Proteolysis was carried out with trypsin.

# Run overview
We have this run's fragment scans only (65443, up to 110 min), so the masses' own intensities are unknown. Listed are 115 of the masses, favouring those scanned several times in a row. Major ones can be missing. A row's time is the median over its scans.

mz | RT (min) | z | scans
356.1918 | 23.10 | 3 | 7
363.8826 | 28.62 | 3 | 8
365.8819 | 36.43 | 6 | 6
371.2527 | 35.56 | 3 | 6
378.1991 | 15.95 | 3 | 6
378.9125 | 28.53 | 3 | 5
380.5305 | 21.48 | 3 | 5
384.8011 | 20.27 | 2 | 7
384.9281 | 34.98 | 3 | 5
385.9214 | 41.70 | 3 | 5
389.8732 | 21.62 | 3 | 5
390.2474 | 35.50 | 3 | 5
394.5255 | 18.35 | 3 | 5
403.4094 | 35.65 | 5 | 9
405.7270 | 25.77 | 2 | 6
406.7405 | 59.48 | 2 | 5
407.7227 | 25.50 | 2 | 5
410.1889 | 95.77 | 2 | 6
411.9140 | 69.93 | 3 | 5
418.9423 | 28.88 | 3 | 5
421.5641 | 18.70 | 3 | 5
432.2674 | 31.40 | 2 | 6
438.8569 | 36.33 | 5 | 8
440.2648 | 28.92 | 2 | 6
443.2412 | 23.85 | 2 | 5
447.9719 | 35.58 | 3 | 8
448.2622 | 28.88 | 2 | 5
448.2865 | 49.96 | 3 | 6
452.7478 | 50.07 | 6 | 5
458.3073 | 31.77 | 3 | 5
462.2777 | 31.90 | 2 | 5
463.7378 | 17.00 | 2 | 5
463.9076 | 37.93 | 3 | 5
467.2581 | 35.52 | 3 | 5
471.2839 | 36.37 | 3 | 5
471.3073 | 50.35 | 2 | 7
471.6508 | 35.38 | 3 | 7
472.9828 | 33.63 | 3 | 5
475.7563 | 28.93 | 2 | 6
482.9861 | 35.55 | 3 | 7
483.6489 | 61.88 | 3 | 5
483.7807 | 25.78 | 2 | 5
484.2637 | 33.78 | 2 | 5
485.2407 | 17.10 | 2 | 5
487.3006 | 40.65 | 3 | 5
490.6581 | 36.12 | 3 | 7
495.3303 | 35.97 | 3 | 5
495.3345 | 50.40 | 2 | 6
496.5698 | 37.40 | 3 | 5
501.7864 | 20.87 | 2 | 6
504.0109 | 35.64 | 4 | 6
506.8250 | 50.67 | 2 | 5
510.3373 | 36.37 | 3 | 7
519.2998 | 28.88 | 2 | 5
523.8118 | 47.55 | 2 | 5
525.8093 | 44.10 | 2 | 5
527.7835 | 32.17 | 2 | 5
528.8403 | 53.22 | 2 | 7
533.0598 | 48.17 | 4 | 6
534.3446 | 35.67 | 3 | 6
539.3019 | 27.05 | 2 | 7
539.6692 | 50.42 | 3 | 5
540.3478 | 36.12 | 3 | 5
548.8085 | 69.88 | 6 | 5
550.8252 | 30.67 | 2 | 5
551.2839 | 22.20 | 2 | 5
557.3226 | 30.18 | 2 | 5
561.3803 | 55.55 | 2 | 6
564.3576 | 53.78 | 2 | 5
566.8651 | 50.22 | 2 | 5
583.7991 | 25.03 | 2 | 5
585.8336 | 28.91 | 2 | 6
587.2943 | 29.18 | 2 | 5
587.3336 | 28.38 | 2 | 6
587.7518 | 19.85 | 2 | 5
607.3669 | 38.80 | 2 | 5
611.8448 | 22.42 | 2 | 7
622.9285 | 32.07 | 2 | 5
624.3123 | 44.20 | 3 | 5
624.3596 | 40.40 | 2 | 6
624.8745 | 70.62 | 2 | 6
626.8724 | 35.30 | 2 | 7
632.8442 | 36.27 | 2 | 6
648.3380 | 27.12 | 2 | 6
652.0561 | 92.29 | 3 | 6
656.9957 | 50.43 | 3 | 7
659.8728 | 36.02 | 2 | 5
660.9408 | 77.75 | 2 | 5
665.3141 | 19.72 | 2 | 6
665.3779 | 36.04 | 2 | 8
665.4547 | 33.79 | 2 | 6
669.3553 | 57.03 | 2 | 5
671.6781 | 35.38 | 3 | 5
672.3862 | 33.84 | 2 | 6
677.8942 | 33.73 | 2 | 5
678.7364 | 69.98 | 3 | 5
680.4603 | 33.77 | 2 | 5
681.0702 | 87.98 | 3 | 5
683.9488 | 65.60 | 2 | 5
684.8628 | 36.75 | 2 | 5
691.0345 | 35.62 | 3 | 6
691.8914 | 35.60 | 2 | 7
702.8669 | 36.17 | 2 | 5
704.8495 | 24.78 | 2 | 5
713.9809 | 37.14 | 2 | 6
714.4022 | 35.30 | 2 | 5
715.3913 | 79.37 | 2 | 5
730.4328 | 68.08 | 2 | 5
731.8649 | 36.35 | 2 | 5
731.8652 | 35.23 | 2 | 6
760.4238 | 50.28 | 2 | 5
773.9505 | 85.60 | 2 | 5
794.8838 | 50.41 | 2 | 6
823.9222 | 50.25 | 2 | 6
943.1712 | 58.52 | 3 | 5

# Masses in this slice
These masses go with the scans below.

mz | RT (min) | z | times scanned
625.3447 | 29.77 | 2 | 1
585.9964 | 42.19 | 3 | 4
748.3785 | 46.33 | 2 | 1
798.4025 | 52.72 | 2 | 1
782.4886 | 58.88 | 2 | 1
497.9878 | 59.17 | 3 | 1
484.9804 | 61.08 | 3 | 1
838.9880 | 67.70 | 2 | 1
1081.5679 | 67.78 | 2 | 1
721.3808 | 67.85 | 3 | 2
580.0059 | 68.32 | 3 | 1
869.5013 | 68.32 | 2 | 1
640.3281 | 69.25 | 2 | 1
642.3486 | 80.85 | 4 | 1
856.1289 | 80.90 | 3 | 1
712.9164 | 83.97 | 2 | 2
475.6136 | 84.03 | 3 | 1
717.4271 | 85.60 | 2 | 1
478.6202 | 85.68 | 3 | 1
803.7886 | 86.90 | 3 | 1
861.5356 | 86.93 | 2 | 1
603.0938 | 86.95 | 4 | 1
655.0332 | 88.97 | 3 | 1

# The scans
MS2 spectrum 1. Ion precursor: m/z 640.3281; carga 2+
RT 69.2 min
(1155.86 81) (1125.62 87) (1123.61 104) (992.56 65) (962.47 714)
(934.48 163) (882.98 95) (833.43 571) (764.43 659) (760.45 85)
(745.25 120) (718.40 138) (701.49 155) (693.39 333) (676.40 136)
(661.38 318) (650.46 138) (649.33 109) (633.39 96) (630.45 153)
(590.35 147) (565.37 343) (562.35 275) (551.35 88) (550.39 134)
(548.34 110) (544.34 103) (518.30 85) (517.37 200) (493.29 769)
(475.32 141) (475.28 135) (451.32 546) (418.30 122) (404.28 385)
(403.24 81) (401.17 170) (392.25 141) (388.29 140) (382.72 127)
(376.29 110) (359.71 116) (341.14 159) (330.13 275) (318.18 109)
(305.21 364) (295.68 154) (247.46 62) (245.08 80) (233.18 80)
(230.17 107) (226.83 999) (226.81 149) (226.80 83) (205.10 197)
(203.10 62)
Peptide call: (tmtpro)-STPAGDEIW
Probability: 0.99
What each peak is: 493.29: b2+; 962.47: b7+; 833.43: b6+; 305.21: intact tag; 661.38: b4+; 562.35: a3+; 205.10: y1+; 934.48: a7+; 341.14: int. PAGD; 590.35: b3+; 392.25: b1+; 718.40: b5+; 475.28: b2-H2O+; 318.18: y2+; 633.39: a4+

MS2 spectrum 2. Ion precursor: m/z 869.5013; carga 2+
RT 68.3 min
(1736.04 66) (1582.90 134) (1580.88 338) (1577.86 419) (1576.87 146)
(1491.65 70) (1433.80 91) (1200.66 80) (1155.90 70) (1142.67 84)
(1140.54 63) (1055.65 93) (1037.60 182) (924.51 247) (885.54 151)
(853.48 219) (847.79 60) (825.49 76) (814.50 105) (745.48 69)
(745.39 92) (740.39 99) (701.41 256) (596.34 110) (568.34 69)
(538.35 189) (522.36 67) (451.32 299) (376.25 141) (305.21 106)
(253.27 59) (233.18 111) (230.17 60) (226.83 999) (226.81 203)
Peptide call: (tmtpro)-AGYSGLALYSK(tmtpro)
Probability: 0.99
What each peak is: 451.32: y1+; 701.41: y3+; 924.51: b7+; 853.48: b6+; 538.35: y2+; 1037.60: b8+; 885.54: y5+; 376.25: b1+; 596.34: b3+; 305.21: intact tag; 814.50: y4+; 740.39: b5+; 1055.65: y7+; 1142.67: y8+; 1200.66: b9+; 568.34: a3+

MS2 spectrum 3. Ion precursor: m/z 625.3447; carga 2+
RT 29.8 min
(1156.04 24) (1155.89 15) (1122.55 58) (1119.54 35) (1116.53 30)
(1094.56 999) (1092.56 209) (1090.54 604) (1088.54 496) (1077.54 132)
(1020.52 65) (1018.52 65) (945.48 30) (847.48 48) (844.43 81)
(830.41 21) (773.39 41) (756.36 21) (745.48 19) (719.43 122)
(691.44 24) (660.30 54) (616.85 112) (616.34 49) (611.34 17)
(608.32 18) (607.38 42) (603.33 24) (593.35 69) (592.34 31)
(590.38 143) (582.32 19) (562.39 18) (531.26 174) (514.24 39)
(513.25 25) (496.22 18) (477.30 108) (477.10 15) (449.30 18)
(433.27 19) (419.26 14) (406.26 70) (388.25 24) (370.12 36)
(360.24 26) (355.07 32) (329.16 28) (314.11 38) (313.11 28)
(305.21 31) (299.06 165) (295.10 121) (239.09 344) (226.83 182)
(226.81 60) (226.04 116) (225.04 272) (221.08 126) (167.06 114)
Peptide call: (tmtpro)-TAIEQGNGR
Probability: 0.99
What each peak is: 531.26: y5+; 590.38: b3+; 719.43: b4+; 477.30: b2+; 844.43: y8+; 406.26: b1+; 660.30: y6+; 616.34: prec-H2O++; 847.48: b5+; 773.39: y7+; 514.24: y5-NH3+; 305.21: intact tag; 329.16: y3-NH3+; 756.36: y7-NH3+; 449.30: a2+; 562.39: a3+

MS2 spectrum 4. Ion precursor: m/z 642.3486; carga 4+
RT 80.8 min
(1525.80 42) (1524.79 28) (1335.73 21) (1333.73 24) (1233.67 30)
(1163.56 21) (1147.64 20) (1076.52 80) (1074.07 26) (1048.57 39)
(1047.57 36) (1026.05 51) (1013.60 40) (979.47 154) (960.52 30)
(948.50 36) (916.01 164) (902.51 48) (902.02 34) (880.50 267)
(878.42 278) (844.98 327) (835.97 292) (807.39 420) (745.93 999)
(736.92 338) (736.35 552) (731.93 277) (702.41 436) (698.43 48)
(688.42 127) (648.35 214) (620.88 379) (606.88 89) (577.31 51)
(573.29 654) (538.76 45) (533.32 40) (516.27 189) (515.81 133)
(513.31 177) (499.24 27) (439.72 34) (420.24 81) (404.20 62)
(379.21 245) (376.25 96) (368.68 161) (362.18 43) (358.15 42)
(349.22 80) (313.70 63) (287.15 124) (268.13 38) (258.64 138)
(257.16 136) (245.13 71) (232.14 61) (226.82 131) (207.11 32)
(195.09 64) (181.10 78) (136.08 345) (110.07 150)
Peptide call: (tmtpro)-DLDLLRPIYSPTAAYGHFGR
Probability: 0.99
What each peak is: 745.93: b10++; 573.29: y5+; 736.35: y6+; 702.41: b9++; 807.39: y7+; 620.88: b8++; 136.08: imm Y; 736.92: b10-H2O++; 844.98: b12++; 835.97: b12-H2O++; 878.42: y8+; 880.50: b13++; 379.21: y3+; 648.35: b3+; 516.27: y4+; 916.01: b14++; 368.68: y6++; 979.47: y9+; 110.07: imm H; 258.64: y4++; 515.81: b6++; 287.15: y5++; 420.24: b1+; 1076.52: y10+; 195.09: int. GH; 404.20: y7++; 232.14: y2+; 1026.05: b16++; 538.76: y10++; 362.18: y3-NH3+; 358.15: int. YGH; 1013.60: b6-NH3+; 533.32: b2+; 439.72: y8++; 499.24: y4-NH3+; 1074.07: y19++; 1163.56: y11+

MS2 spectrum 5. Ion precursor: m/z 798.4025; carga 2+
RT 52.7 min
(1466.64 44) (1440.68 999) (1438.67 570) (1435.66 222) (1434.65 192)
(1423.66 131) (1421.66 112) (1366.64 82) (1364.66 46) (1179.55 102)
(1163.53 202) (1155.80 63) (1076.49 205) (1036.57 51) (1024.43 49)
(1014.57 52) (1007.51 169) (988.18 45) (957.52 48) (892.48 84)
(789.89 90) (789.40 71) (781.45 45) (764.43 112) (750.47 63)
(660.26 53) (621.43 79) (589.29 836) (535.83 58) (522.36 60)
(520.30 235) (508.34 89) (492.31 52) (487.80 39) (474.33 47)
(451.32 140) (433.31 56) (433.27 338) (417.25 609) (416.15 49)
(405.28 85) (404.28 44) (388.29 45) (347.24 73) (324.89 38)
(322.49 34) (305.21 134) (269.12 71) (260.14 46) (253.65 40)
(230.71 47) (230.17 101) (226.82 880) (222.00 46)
Peptide call: (tmtpro)-QSPFQDGDLER
Probability: 0.99
What each peak is: 589.29: y5+; 417.25: y3+; 433.27: b1+; 520.30: b2+; 1076.49: y9+; 1163.53: y10+; 1007.51: b6+; 305.21: intact tag; 764.43: b4+; 1421.66: b10+; 1179.55: b8+; 789.89: prec-NH3++; 405.28: a1+; 892.48: b5+; 789.40: prec-H2O++; 660.26: int. PFQDGD; 492.31: a2+

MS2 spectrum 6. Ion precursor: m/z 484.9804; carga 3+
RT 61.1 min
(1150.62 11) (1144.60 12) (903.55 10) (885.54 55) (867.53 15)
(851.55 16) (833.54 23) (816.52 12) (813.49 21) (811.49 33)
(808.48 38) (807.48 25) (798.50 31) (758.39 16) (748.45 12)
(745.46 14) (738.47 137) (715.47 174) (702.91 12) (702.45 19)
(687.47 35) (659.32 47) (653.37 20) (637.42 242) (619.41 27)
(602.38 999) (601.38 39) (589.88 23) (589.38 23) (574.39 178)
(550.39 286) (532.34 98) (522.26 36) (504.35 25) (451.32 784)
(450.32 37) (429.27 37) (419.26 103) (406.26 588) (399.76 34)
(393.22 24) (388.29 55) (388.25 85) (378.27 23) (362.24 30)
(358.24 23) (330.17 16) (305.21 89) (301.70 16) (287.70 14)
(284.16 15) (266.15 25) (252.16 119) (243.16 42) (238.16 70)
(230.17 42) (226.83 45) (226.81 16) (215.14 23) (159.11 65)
Peptide call: (tmtpro)-TPVLTSVK(tmtpro)
Probability: 0.99
What each peak is: 602.38: b3+; 451.32: y1+; 406.26: b1+; 550.39: y2+; 637.42: y3+; 574.39: a3+; 715.47: b4+; 738.47: y4+; 305.21: intact tag; 885.54: b6-H2O+; 687.47: a4+; 798.50: b5-H2O+; 619.41: y3-H2O+; 215.14: int. LT; 833.54: y5-H2O+; 378.27: a1+; 851.55: y5+; 816.52: b5+; 903.55: b6+

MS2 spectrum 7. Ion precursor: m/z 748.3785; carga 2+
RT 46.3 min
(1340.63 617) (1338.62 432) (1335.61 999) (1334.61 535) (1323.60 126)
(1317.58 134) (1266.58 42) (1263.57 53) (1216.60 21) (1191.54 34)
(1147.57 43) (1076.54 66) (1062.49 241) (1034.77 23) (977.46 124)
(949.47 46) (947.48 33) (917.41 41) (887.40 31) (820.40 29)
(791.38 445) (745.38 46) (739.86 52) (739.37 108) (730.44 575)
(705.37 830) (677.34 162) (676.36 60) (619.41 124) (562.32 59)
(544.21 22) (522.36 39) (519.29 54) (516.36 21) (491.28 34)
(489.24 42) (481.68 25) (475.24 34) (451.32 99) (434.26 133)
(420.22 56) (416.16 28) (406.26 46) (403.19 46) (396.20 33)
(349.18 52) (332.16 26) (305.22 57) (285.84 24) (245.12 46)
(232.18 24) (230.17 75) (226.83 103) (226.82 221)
Peptide call: (tmtpro)-EGANDWVASSR
Probability: 0.99
What each peak is: 705.37: y6+; 791.38: b5+; 1062.49: y10+; 434.26: b1+; 977.46: b6+; 739.37: prec-H2O++; 1076.54: b7+; 676.36: b4+; 562.32: b3+; 305.22: intact tag; 420.22: y4+; 519.29: y5+; 349.18: y3+; 739.86: prec-NH3++; 406.26: a1+; 245.12: y2-NH3+; 949.47: a6+; 403.19: y4-NH3+; 1147.57: b8+; 917.41: y8-NH3+; 491.28: b2+; 820.40: y7+; 416.16: int. NDW; 332.16: y3-NH3+; 1216.60: b9-H2O+

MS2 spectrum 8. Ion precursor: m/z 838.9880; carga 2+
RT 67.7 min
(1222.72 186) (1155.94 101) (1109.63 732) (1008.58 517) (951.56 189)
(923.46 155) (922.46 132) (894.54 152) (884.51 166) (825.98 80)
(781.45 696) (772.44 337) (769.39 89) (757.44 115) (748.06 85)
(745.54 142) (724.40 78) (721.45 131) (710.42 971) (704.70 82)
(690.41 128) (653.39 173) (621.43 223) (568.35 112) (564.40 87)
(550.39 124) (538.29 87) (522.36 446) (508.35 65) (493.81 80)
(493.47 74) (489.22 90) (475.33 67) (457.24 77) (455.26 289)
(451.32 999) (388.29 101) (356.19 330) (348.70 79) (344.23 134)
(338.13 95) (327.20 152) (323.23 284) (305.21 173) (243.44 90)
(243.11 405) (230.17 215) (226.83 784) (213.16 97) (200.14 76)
Peptide call: VINQLTGGLAGMAK(tmtpro)
Probability: 0.99
What each peak is: 451.32: y1+; 710.42: y4+; 1109.63: y9+; 781.45: y5+; 1008.58: y8+; 522.36: y2+; 243.11: int. NQ; 356.19: int. INQ; 455.26: b4+; 951.56: y7+; 1222.72: y10+; 305.21: intact tag; 653.39: y3+; 894.54: y6+; 327.20: b3+; 568.35: b5+; 213.16: b2+; 724.40: y12-NH3++; 457.24: int. NQLT

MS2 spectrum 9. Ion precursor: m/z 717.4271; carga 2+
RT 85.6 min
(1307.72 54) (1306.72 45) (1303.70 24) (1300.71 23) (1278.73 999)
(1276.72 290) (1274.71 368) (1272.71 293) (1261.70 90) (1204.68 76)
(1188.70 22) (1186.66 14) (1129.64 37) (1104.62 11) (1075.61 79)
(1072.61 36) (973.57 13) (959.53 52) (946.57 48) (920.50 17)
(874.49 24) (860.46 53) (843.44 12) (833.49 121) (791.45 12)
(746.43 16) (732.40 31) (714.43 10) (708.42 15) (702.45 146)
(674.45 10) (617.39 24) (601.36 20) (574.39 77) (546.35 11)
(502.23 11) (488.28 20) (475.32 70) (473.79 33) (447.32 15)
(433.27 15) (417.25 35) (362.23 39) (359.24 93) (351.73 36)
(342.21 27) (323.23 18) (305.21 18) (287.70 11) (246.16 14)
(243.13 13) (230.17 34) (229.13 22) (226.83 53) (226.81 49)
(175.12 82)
Peptide call: (tmtpro)-GLVQMIELAR
Probability: 0.99
What each peak is: 702.45: b4+; 833.49: b5+; 359.24: y3+; 175.12: y1+; 1075.61: b7+; 574.39: b3+; 475.32: b2+; 860.46: y7+; 959.53: y8+; 946.57: b6+; 362.23: b1+; 1072.61: y9+; 732.40: y6+; 342.21: y3-NH3+; 229.13: y2-NH3+; 1188.70: b8+; 601.36: y5+; 488.28: y4+; 305.21: intact tag; 447.32: a2+; 708.42: prec-H2O++; 246.16: y2+; 843.44: y7-NH3+; 502.23: int. QMIE; 674.45: a4+

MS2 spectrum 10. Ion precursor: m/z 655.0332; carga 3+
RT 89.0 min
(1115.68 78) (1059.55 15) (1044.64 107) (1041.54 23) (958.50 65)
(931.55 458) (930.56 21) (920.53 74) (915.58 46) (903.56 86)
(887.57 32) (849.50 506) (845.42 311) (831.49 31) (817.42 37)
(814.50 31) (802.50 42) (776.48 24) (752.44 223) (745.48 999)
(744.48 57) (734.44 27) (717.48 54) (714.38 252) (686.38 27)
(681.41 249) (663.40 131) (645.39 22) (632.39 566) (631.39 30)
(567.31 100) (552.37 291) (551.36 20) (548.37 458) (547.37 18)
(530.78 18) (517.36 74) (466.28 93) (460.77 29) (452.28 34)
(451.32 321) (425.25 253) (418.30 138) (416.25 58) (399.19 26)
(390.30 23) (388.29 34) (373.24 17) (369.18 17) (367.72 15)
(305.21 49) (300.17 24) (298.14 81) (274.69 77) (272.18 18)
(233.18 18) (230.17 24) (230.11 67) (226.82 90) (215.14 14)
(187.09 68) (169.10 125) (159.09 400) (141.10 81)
Peptide call: (tmtpro)-FDFMITQLDPK(tmtpro)
Probability: 0.99
What each peak is: 548.37: y2+; 451.32: y1+; 845.42: b4+; 714.38: b3+; 663.40: y3+; 567.31: b2+; 274.69: y2++; 958.50: b5+; 305.21: intact tag; 817.42: a4+; 452.28: b1+; 686.38: a3+; 776.48: y4+; 1041.54: b6-H2O+; 645.39: y3-H2O+; 1059.55: b6+
Probably mixed in: (tmtpro)-IVDIWLAPAETK(tmtpro) [z=3] - 517.36: b2+; 552.37: y2+; 632.39: b3+; 681.41: y3+; 745.48: b4+; 752.44: y4+; 849.50: y5+; 920.53: y6+; 931.55: b5+; 1044.64: b6+; 1115.68: b7+

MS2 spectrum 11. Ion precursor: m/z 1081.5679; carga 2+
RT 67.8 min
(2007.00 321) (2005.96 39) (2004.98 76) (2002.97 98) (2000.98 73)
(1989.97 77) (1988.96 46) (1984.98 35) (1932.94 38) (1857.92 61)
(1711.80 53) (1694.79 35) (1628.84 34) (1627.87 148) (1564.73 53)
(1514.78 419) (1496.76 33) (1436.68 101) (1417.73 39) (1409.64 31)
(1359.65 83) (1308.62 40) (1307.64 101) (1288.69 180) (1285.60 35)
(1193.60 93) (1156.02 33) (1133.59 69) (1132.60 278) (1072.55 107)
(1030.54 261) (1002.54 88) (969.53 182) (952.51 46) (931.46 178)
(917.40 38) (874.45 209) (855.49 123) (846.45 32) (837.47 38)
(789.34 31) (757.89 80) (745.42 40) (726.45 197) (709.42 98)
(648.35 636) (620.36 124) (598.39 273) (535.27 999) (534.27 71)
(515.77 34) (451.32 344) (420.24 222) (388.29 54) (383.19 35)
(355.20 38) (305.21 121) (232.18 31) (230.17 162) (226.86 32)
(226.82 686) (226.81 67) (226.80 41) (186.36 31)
Peptide call: (tmtpro)-DDLPEGVYNEQFK(tmtpro)
Probability: 0.99
What each peak is: 535.27: b2+; 648.35: b3+; 1514.78: y10+; 451.32: y1+; 1132.60: y6+; 598.39: y2+; 1030.54: b7+; 420.24: b1+; 874.45: b5+; 726.45: y3+; 969.53: y5+; 1288.69: y8+; 931.46: b6+; 1627.87: y11+; 620.36: a3+; 855.49: y4+; 305.21: intact tag; 1072.55: prec-H2O++; 1307.64: b9+; 1436.68: b10+; 709.42: y3-NH3+; 1193.60: b8+; 1002.54: a7+; 757.89: y10++; 1711.80: b12+; 1564.73: b11+; 952.51: y5-NH3+; 1417.73: y9+; 837.47: y4-H2O+; 383.19: int. PEGV; 1694.79: b12-NH3+; 1496.76: y10-H2O+; 846.45: a5+

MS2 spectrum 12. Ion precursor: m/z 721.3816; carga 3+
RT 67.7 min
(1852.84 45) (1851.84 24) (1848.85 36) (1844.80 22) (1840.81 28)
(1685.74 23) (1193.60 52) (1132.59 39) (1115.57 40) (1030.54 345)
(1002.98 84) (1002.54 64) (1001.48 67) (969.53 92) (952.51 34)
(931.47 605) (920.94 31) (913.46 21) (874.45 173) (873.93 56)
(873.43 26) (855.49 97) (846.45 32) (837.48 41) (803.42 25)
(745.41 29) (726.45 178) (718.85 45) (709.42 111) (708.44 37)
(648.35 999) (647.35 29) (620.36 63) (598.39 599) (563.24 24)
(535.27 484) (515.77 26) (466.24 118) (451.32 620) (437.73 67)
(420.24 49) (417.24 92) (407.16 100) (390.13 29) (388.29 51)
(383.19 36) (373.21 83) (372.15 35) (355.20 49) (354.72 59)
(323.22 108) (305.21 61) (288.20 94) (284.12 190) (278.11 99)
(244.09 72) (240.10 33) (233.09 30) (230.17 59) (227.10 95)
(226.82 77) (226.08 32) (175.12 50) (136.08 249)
Same neutral mass as scan 11, in a different charge state and at about the same time. Recurring here: that scan's b7+, b8+, y1+, y2+, y3+, y4+, y5+ and y6+.
Peptide call: (tmtpro)-DDLPEGVYNEQFK(tmtpro)
Probability: 0.99
What each peak is: 648.35: b3+; 451.32: y1+; 931.47: b6+; 598.39: y2+; 535.27: b2+; 1030.54: b7+; 136.08: imm Y; 284.12: int. PEG; 726.45: y3+; 874.45: b5+; 709.42: y3-NH3+; 407.16: int. YNE; 278.11: int. YN; 855.49: y4+; 227.10: int. PE; 969.53: y5+; 244.09: int. NE; 1002.54: a7+; 620.36: a3+; 305.21: intact tag; 1193.60: b8+; 420.24: b1+; 837.48: y4-H2O+; 1115.57: y6-NH3+; 1132.59: y6+; 708.44: y3-H2O+; 383.19: int. PEGV; 372.15: int. NEQ; 952.51: y5-NH3+; 226.08: int. NE-H2O; 846.45: a5+; 913.46: b6-H2O+

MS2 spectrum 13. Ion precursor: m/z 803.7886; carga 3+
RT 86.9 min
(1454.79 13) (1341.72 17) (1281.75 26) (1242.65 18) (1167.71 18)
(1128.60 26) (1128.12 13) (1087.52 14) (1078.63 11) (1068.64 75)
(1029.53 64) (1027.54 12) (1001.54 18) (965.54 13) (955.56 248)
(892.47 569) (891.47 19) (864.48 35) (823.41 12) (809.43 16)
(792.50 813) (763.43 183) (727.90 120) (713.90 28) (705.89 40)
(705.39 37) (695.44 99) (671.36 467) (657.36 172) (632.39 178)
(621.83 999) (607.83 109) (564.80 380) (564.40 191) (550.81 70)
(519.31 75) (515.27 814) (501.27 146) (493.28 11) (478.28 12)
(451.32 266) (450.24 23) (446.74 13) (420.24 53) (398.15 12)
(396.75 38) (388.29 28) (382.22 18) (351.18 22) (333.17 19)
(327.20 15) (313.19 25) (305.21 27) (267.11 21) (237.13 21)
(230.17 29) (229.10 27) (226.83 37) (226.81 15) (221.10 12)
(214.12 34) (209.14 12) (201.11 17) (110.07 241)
Peptide call: (tmtpro)-DVLMEHVNVLYPMLK(tmtpro)
Probability: 0.99
What each peak is: 621.83: b8++; 515.27: b6++; 792.50: y4+; 892.47: b5+; 671.36: b9++; 564.80: b7++; 451.32: y1+; 955.56: y5+; 110.07: imm H; 564.40: y2+; 763.43: b4+; 632.39: b3+; 727.90: b10++; 695.44: y3+; 1068.64: y6+; 519.31: b2+; 1029.53: b6+; 420.24: b1+; 396.75: y4++; 864.48: a5+; 214.12: int. VN; 305.21: intact tag; 229.10: int. PM; 1128.60: b7+; 1281.75: y8+; 313.19: int. VNV; 450.24: int. HVNV; 351.18: int. HVN; 267.11: int. EH; 237.13: int. HV; 1167.71: y7+; 1001.54: a6+; 1242.65: b8+; 1341.72: b9+; 201.11: int. PM-CO; 809.43: b11++; 327.20: int. NVL; 1454.79: b10+; 478.28: y5++; 209.14: int. HV-CO; 398.15: int. MEH

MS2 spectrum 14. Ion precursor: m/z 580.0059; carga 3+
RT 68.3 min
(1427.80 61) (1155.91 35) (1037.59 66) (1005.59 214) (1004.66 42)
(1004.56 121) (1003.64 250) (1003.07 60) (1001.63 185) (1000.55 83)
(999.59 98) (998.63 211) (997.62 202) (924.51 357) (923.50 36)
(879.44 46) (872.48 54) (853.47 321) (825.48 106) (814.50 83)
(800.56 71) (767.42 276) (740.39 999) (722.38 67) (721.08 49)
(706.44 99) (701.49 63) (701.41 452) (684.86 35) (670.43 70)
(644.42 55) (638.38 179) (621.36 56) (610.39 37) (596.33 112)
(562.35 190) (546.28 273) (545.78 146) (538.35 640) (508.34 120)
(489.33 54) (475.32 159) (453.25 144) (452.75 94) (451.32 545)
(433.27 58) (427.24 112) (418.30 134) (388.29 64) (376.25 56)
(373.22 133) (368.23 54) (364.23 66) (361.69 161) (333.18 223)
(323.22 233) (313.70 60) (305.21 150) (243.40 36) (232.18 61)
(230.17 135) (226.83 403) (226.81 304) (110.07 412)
The same neutral mass as scan 2, in a different charge state and at about the same time. Recurring here: that scan's b5+, b6+, b7+, b8+, y1+, y2+, y3+ and y4+.
Peptide call: (tmtpro)-AGYSGLALYSK(tmtpro)
Probability: 0.99
What each peak is: 740.39: b5+; 538.35: y2+; 451.32: y1+; 701.41: y3+; 924.51: b7+; 853.47: b6+; 998.63: y6+; 305.21: intact tag; 596.33: b3+; 825.48: a6+; 814.50: y4+; 722.38: b5-H2O+; 1037.59: b8+; 433.27: b2+; 376.25: b1+

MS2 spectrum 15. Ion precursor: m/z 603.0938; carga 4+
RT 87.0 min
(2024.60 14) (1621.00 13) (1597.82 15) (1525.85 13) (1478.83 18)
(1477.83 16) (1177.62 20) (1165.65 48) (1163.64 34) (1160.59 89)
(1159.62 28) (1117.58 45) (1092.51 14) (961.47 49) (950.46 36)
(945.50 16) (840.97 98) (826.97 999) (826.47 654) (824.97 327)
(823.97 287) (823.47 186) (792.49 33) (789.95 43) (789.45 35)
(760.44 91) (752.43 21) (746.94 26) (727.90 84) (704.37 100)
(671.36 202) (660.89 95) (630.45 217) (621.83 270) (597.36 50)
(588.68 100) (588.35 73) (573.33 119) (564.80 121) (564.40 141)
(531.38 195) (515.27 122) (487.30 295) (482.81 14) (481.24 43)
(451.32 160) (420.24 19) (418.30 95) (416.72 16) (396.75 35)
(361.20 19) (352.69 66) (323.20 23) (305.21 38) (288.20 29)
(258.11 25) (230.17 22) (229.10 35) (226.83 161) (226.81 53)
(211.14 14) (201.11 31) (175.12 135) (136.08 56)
Same neutral mass as scan 13, in a different charge state and at about the same time. The peaks in common include that scan's b7++, b8++, b9++, b10++, y1+, y2+, y4+ and y4++.
Peptide call: (tmtpro)-DVLMEHVNVLYPMLK(tmtpro)
Probability: 0.99
What each peak is: 823.97: y11++; 621.83: b8++; 671.36: b9++; 451.32: y1+; 564.40: y2+; 515.27: b6++; 564.80: b7++; 727.90: b10++; 136.08: imm Y; 305.21: intact tag; 396.75: y4++; 792.49: y4+; 420.24: b1+

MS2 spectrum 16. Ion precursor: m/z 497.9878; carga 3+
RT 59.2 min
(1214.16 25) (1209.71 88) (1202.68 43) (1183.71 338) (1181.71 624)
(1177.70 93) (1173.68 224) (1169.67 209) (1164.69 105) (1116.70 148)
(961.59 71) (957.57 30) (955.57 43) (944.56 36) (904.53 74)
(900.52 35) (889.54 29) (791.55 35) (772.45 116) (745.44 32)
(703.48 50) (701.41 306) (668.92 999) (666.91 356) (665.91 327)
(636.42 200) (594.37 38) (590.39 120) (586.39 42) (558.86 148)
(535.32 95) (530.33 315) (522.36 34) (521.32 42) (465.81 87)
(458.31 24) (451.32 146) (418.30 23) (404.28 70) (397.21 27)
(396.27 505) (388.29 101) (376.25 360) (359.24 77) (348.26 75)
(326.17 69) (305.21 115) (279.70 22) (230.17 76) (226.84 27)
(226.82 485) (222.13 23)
Peptide call: (tmtpro)-APLDALRK(tmtpro)
Probability: 0.95
What each peak is: 396.27: y4++; 376.25: b1+; 701.41: b4+; 558.86: y7++; 1116.70: y7+; 451.32: y1+; 590.39: y2-NH3+; 772.45: b5+; 305.21: intact tag; 348.26: a1+; 326.17: int. PLD; 703.48: y3-NH3+; 521.32: b7++; 586.39: b3+; 791.55: y4+; 889.54: y5-NH3+; 397.21: int. PLDA

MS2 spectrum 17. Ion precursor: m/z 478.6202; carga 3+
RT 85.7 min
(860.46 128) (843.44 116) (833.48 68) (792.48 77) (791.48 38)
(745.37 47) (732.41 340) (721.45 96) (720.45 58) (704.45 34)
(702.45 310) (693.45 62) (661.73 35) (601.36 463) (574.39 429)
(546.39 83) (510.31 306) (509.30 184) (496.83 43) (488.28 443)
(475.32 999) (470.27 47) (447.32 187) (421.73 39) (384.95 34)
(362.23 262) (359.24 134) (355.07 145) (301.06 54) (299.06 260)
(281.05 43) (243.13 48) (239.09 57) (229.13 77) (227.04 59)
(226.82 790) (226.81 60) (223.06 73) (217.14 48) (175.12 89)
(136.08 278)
The same neutral mass as scan 9, at another charge and at about the same time. Recurring here: that scan's b4+, b5+, y1+, y3+, y4+, y5+, y6+ and y7+.
Peptide call: (tmtpro)-GLVQMIELAR
Probability: 0.99
What each peak is: 475.32: b2+; 601.36: y5+; 488.28: y4+; 574.39: b3+; 732.41: y6+; 702.45: b4+; 362.23: b1+; 447.32: a2+; 359.24: y3+; 860.46: y7+; 843.44: y7-NH3+; 175.12: y1+; 546.39: a3+; 229.13: y2-NH3+; 833.48: b5+; 243.13: int. IE; 470.27: y4-H2O+; 421.73: y7-H2O++

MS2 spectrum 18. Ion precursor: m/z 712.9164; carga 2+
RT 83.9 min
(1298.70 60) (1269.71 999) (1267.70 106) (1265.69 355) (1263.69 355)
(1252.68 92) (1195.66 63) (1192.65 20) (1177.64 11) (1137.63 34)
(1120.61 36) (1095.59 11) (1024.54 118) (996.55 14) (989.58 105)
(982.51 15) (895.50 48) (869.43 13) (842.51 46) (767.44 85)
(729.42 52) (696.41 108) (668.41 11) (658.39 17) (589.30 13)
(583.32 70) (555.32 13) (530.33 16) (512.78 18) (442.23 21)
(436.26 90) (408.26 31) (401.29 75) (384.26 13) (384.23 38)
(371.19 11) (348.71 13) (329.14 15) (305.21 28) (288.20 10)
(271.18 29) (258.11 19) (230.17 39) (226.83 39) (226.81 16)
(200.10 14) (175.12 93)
Peptide call: (tmtpro)-MFLAQEIIR
Probability: 0.99
What each peak is: 1024.54: b6+; 696.41: b3+; 989.58: y8+; 175.12: y1+; 436.26: b1+; 767.44: b4+; 401.29: y3+; 583.32: b2+; 729.42: y6+; 895.50: b5+; 842.51: y7+; 1120.61: b7-NH3+; 1137.63: b7+; 408.26: a1+; 271.18: y2-NH3+; 305.21: intact tag; 442.23: int. LAQE; 658.39: y5+; 530.33: y4+; 329.14: int. AQE; 996.55: a6+; 384.26: y3-NH3+; 371.19: int. QEI; 668.41: a3+; 288.20: y2+

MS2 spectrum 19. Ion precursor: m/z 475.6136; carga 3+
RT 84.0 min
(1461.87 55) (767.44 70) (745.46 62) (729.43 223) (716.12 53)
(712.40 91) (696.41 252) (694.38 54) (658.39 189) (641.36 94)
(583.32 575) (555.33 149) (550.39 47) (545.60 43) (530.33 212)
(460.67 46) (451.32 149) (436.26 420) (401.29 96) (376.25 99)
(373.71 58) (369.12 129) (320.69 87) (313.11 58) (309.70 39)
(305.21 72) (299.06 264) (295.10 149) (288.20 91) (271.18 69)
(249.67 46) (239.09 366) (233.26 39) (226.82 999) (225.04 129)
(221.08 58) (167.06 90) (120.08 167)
The same neutral mass as scan 18, in a different charge state and at about the same time. The peaks in common include that scan's b2+, b3+, b4+, y2+, y3+, y4+, y5+ and y6+.
Peptide call: (tmtpro)-MFLAQEIIR
Probability: 0.99
What each peak is: 583.32: b2+; 436.26: b1+; 696.41: b3+; 729.43: y6+; 530.33: y4+; 658.39: y5+; 120.08: imm F; 555.33: a2+; 401.29: y3+; 641.36: y5-NH3+; 712.40: y6-NH3+; 288.20: y2+; 320.69: y5-H2O++; 305.21: intact tag; 767.44: b4+; 271.18: y2-NH3+

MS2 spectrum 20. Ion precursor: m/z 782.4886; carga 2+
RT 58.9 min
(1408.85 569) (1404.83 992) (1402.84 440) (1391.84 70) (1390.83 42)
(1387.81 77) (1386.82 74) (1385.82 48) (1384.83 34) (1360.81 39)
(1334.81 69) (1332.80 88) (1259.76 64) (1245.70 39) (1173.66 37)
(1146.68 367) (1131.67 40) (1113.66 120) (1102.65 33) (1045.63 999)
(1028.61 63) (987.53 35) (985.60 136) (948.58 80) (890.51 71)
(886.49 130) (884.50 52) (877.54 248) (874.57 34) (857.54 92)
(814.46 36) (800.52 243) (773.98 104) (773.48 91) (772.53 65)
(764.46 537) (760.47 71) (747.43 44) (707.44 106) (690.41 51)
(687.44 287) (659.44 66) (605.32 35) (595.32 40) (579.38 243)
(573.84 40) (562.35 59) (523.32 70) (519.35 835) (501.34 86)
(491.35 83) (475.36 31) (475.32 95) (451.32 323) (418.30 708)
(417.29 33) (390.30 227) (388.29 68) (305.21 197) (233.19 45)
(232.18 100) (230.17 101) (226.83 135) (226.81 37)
Peptide call: (tmtpro)-LTPALGQQK(tmtpro)
Probability: 0.99
What each peak is: 1045.63: y7+; 519.35: b2+; 418.30: b1+; 764.46: y4+; 1146.68: y8+; 451.32: y1+; 687.44: b4+; 877.54: y5+; 800.52: b5+; 579.38: y2+; 390.30: a1+; 305.21: intact tag; 985.60: b7+; 1113.66: b8+; 707.44: y3+; 773.98: prec-NH3++; 857.54: b6+; 773.48: prec-H2O++; 501.34: b2-H2O+; 491.35: a2+; 948.58: y6+; 523.32: y7++; 659.44: a4+; 772.53: a5+; 1028.61: y7-NH3+; 562.35: y2-NH3+; 690.41: y3-NH3+; 747.43: y4-NH3+; 573.84: y8++; 595.32: int. PALGQQ

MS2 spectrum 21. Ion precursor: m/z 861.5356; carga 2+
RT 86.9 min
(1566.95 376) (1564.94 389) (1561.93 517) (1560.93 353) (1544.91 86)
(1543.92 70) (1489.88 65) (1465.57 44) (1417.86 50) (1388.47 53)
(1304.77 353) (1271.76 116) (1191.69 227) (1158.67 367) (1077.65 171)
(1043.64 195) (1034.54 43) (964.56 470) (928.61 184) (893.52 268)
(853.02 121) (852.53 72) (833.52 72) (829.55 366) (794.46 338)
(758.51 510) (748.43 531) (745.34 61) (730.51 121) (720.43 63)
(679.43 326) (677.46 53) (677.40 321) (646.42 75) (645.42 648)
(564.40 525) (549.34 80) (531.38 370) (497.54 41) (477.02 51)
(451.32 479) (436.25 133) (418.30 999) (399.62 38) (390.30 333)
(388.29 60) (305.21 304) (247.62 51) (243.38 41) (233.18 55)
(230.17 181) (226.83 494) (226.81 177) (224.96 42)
Peptide call: (tmtpro)-ILNIAVDDLK(tmtpro)
Probability: 0.99
What each peak is: 418.30: b1+; 645.42: b3+; 564.40: y2+; 758.51: b4+; 451.32: y1+; 964.56: y6+; 531.38: b2+; 1158.67: b8+; 829.55: b5+; 1304.77: y9+; 794.46: y4+; 390.30: a1+; 679.43: y3+; 305.21: intact tag; 893.52: y5+; 1191.69: y8+; 1043.64: b7+; 928.61: b6+; 1077.65: y7+; 730.51: a4+; 853.02: prec-NH3++; 1271.76: b9+; 852.53: prec-H2O++

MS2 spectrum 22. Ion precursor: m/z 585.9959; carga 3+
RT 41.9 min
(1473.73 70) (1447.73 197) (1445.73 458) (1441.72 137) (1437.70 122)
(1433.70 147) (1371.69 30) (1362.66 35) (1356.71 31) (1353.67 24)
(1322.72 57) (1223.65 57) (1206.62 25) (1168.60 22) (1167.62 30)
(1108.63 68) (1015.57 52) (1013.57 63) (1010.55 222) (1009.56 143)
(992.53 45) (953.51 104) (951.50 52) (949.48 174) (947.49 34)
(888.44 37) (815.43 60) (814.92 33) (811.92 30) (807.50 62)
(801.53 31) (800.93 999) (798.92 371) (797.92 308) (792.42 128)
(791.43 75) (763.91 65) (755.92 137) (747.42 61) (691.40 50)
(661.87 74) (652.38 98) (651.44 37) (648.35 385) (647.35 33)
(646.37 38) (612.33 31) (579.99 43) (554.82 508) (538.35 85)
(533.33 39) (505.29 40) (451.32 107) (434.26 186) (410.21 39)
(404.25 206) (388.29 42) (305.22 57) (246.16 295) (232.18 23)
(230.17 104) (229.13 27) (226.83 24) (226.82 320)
Peptide call: (tmtpro)-EVDVSDK(tmtpro)EAR
Probability: 0.99
What each peak is: 554.82: y7++; 648.35: b3+; 246.16: y2+; 404.25: y4++; 434.26: b1+; 949.48: b6+; 1009.56: y6+; 755.92: b8++; 791.43: b9++; 661.87: y9++; 1108.63: y7+; 807.50: y4+; 747.42: b4+; 305.22: intact tag; 1223.65: y8+; 1322.72: y9+; 691.40: b7++; 992.53: y6-NH3+; 579.99: prec-H2O+++; 533.33: b2+; 612.33: y8++; 229.13: y2-NH3+; 1206.62: y8-NH3+

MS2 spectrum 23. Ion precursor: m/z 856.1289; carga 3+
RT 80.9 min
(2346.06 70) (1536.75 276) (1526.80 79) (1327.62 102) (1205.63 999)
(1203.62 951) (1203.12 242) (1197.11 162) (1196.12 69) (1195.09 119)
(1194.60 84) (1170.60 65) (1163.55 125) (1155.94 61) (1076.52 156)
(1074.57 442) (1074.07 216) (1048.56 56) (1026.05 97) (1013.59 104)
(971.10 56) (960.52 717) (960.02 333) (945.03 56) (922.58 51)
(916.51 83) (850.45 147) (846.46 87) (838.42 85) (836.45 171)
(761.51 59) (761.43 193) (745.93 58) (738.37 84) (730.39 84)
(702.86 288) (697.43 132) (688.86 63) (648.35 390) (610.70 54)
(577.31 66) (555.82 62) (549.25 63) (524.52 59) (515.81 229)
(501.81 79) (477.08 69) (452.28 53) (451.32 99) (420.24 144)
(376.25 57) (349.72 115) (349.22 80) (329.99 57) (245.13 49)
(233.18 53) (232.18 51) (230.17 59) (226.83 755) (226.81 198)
Same neutral mass as scan 4, in a different charge state and at about the same time. The peaks in common include that scan's b1+, b3+, b6++, b10++, b16++, y10+, y11+ and y19++.
Peptide call: (tmtpro)-DLDLLRPIYSPTAAYGHFGR
Probability: 0.90
What each peak is: 960.52: y17++ iso1; 1074.57: y19++ iso1; 648.35: b3+; 960.02: y17++; 1536.75: y14+; 515.81: b6++; 1074.07: y19++; 761.43: b4+; 1076.52: y10+; 850.45: prec-NH3+++; 420.24: b1+; 1163.55: y11+; 1013.59: b6-NH3+; 1026.05: b16++; 838.42: y15-NH3++; 555.82: b7-NH3++; 745.93: b10++

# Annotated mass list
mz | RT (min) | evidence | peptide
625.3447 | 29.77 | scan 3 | (tmtpro)-TAIEQGNGR
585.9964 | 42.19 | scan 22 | (tmtpro)-EVDVSDK(tmtpro)EAR
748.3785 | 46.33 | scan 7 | (tmtpro)-EGANDWVASSR
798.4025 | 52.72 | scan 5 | (tmtpro)-QSPFQDGDLER
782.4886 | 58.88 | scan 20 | (tmtpro)-LTPALGQQK(tmtpro)
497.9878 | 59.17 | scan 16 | (tmtpro)-APLDALRK(tmtpro)
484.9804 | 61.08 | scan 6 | (tmtpro)-TPVLTSVK(tmtpro)
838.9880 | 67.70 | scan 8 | VINQLTGGLAGMAK(tmtpro)
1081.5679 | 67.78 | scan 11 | (tmtpro)-DDLPEGVYNEQFK(tmtpro)
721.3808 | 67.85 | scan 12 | (tmtpro)-DDLPEGVYNEQFK(tmtpro)
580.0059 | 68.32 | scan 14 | (tmtpro)-AGYSGLALYSK(tmtpro)
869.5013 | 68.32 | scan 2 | (tmtpro)-AGYSGLALYSK(tmtpro)
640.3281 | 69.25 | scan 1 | (tmtpro)-STPAGDEIW
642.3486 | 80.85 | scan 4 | (tmtpro)-DLDLLRPIYSPTAAYGHFGR
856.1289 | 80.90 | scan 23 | (tmtpro)-DLDLLRPIYSPTAAYGHFGR
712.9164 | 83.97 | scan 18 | (tmtpro)-MFLAQEIIR
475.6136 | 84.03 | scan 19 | (tmtpro)-MFLAQEIIR
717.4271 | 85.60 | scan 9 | (tmtpro)-GLVQMIELAR
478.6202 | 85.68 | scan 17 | (tmtpro)-GLVQMIELAR
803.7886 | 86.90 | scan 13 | (tmtpro)-DVLMEHVNVLYPMLK(tmtpro)
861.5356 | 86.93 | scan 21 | (tmtpro)-ILNIAVDDLK(tmtpro)
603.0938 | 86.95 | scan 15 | (tmtpro)-DVLMEHVNVLYPMLK(tmtpro)
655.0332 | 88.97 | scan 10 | (tmtpro)-FDFMITQLDPK(tmtpro)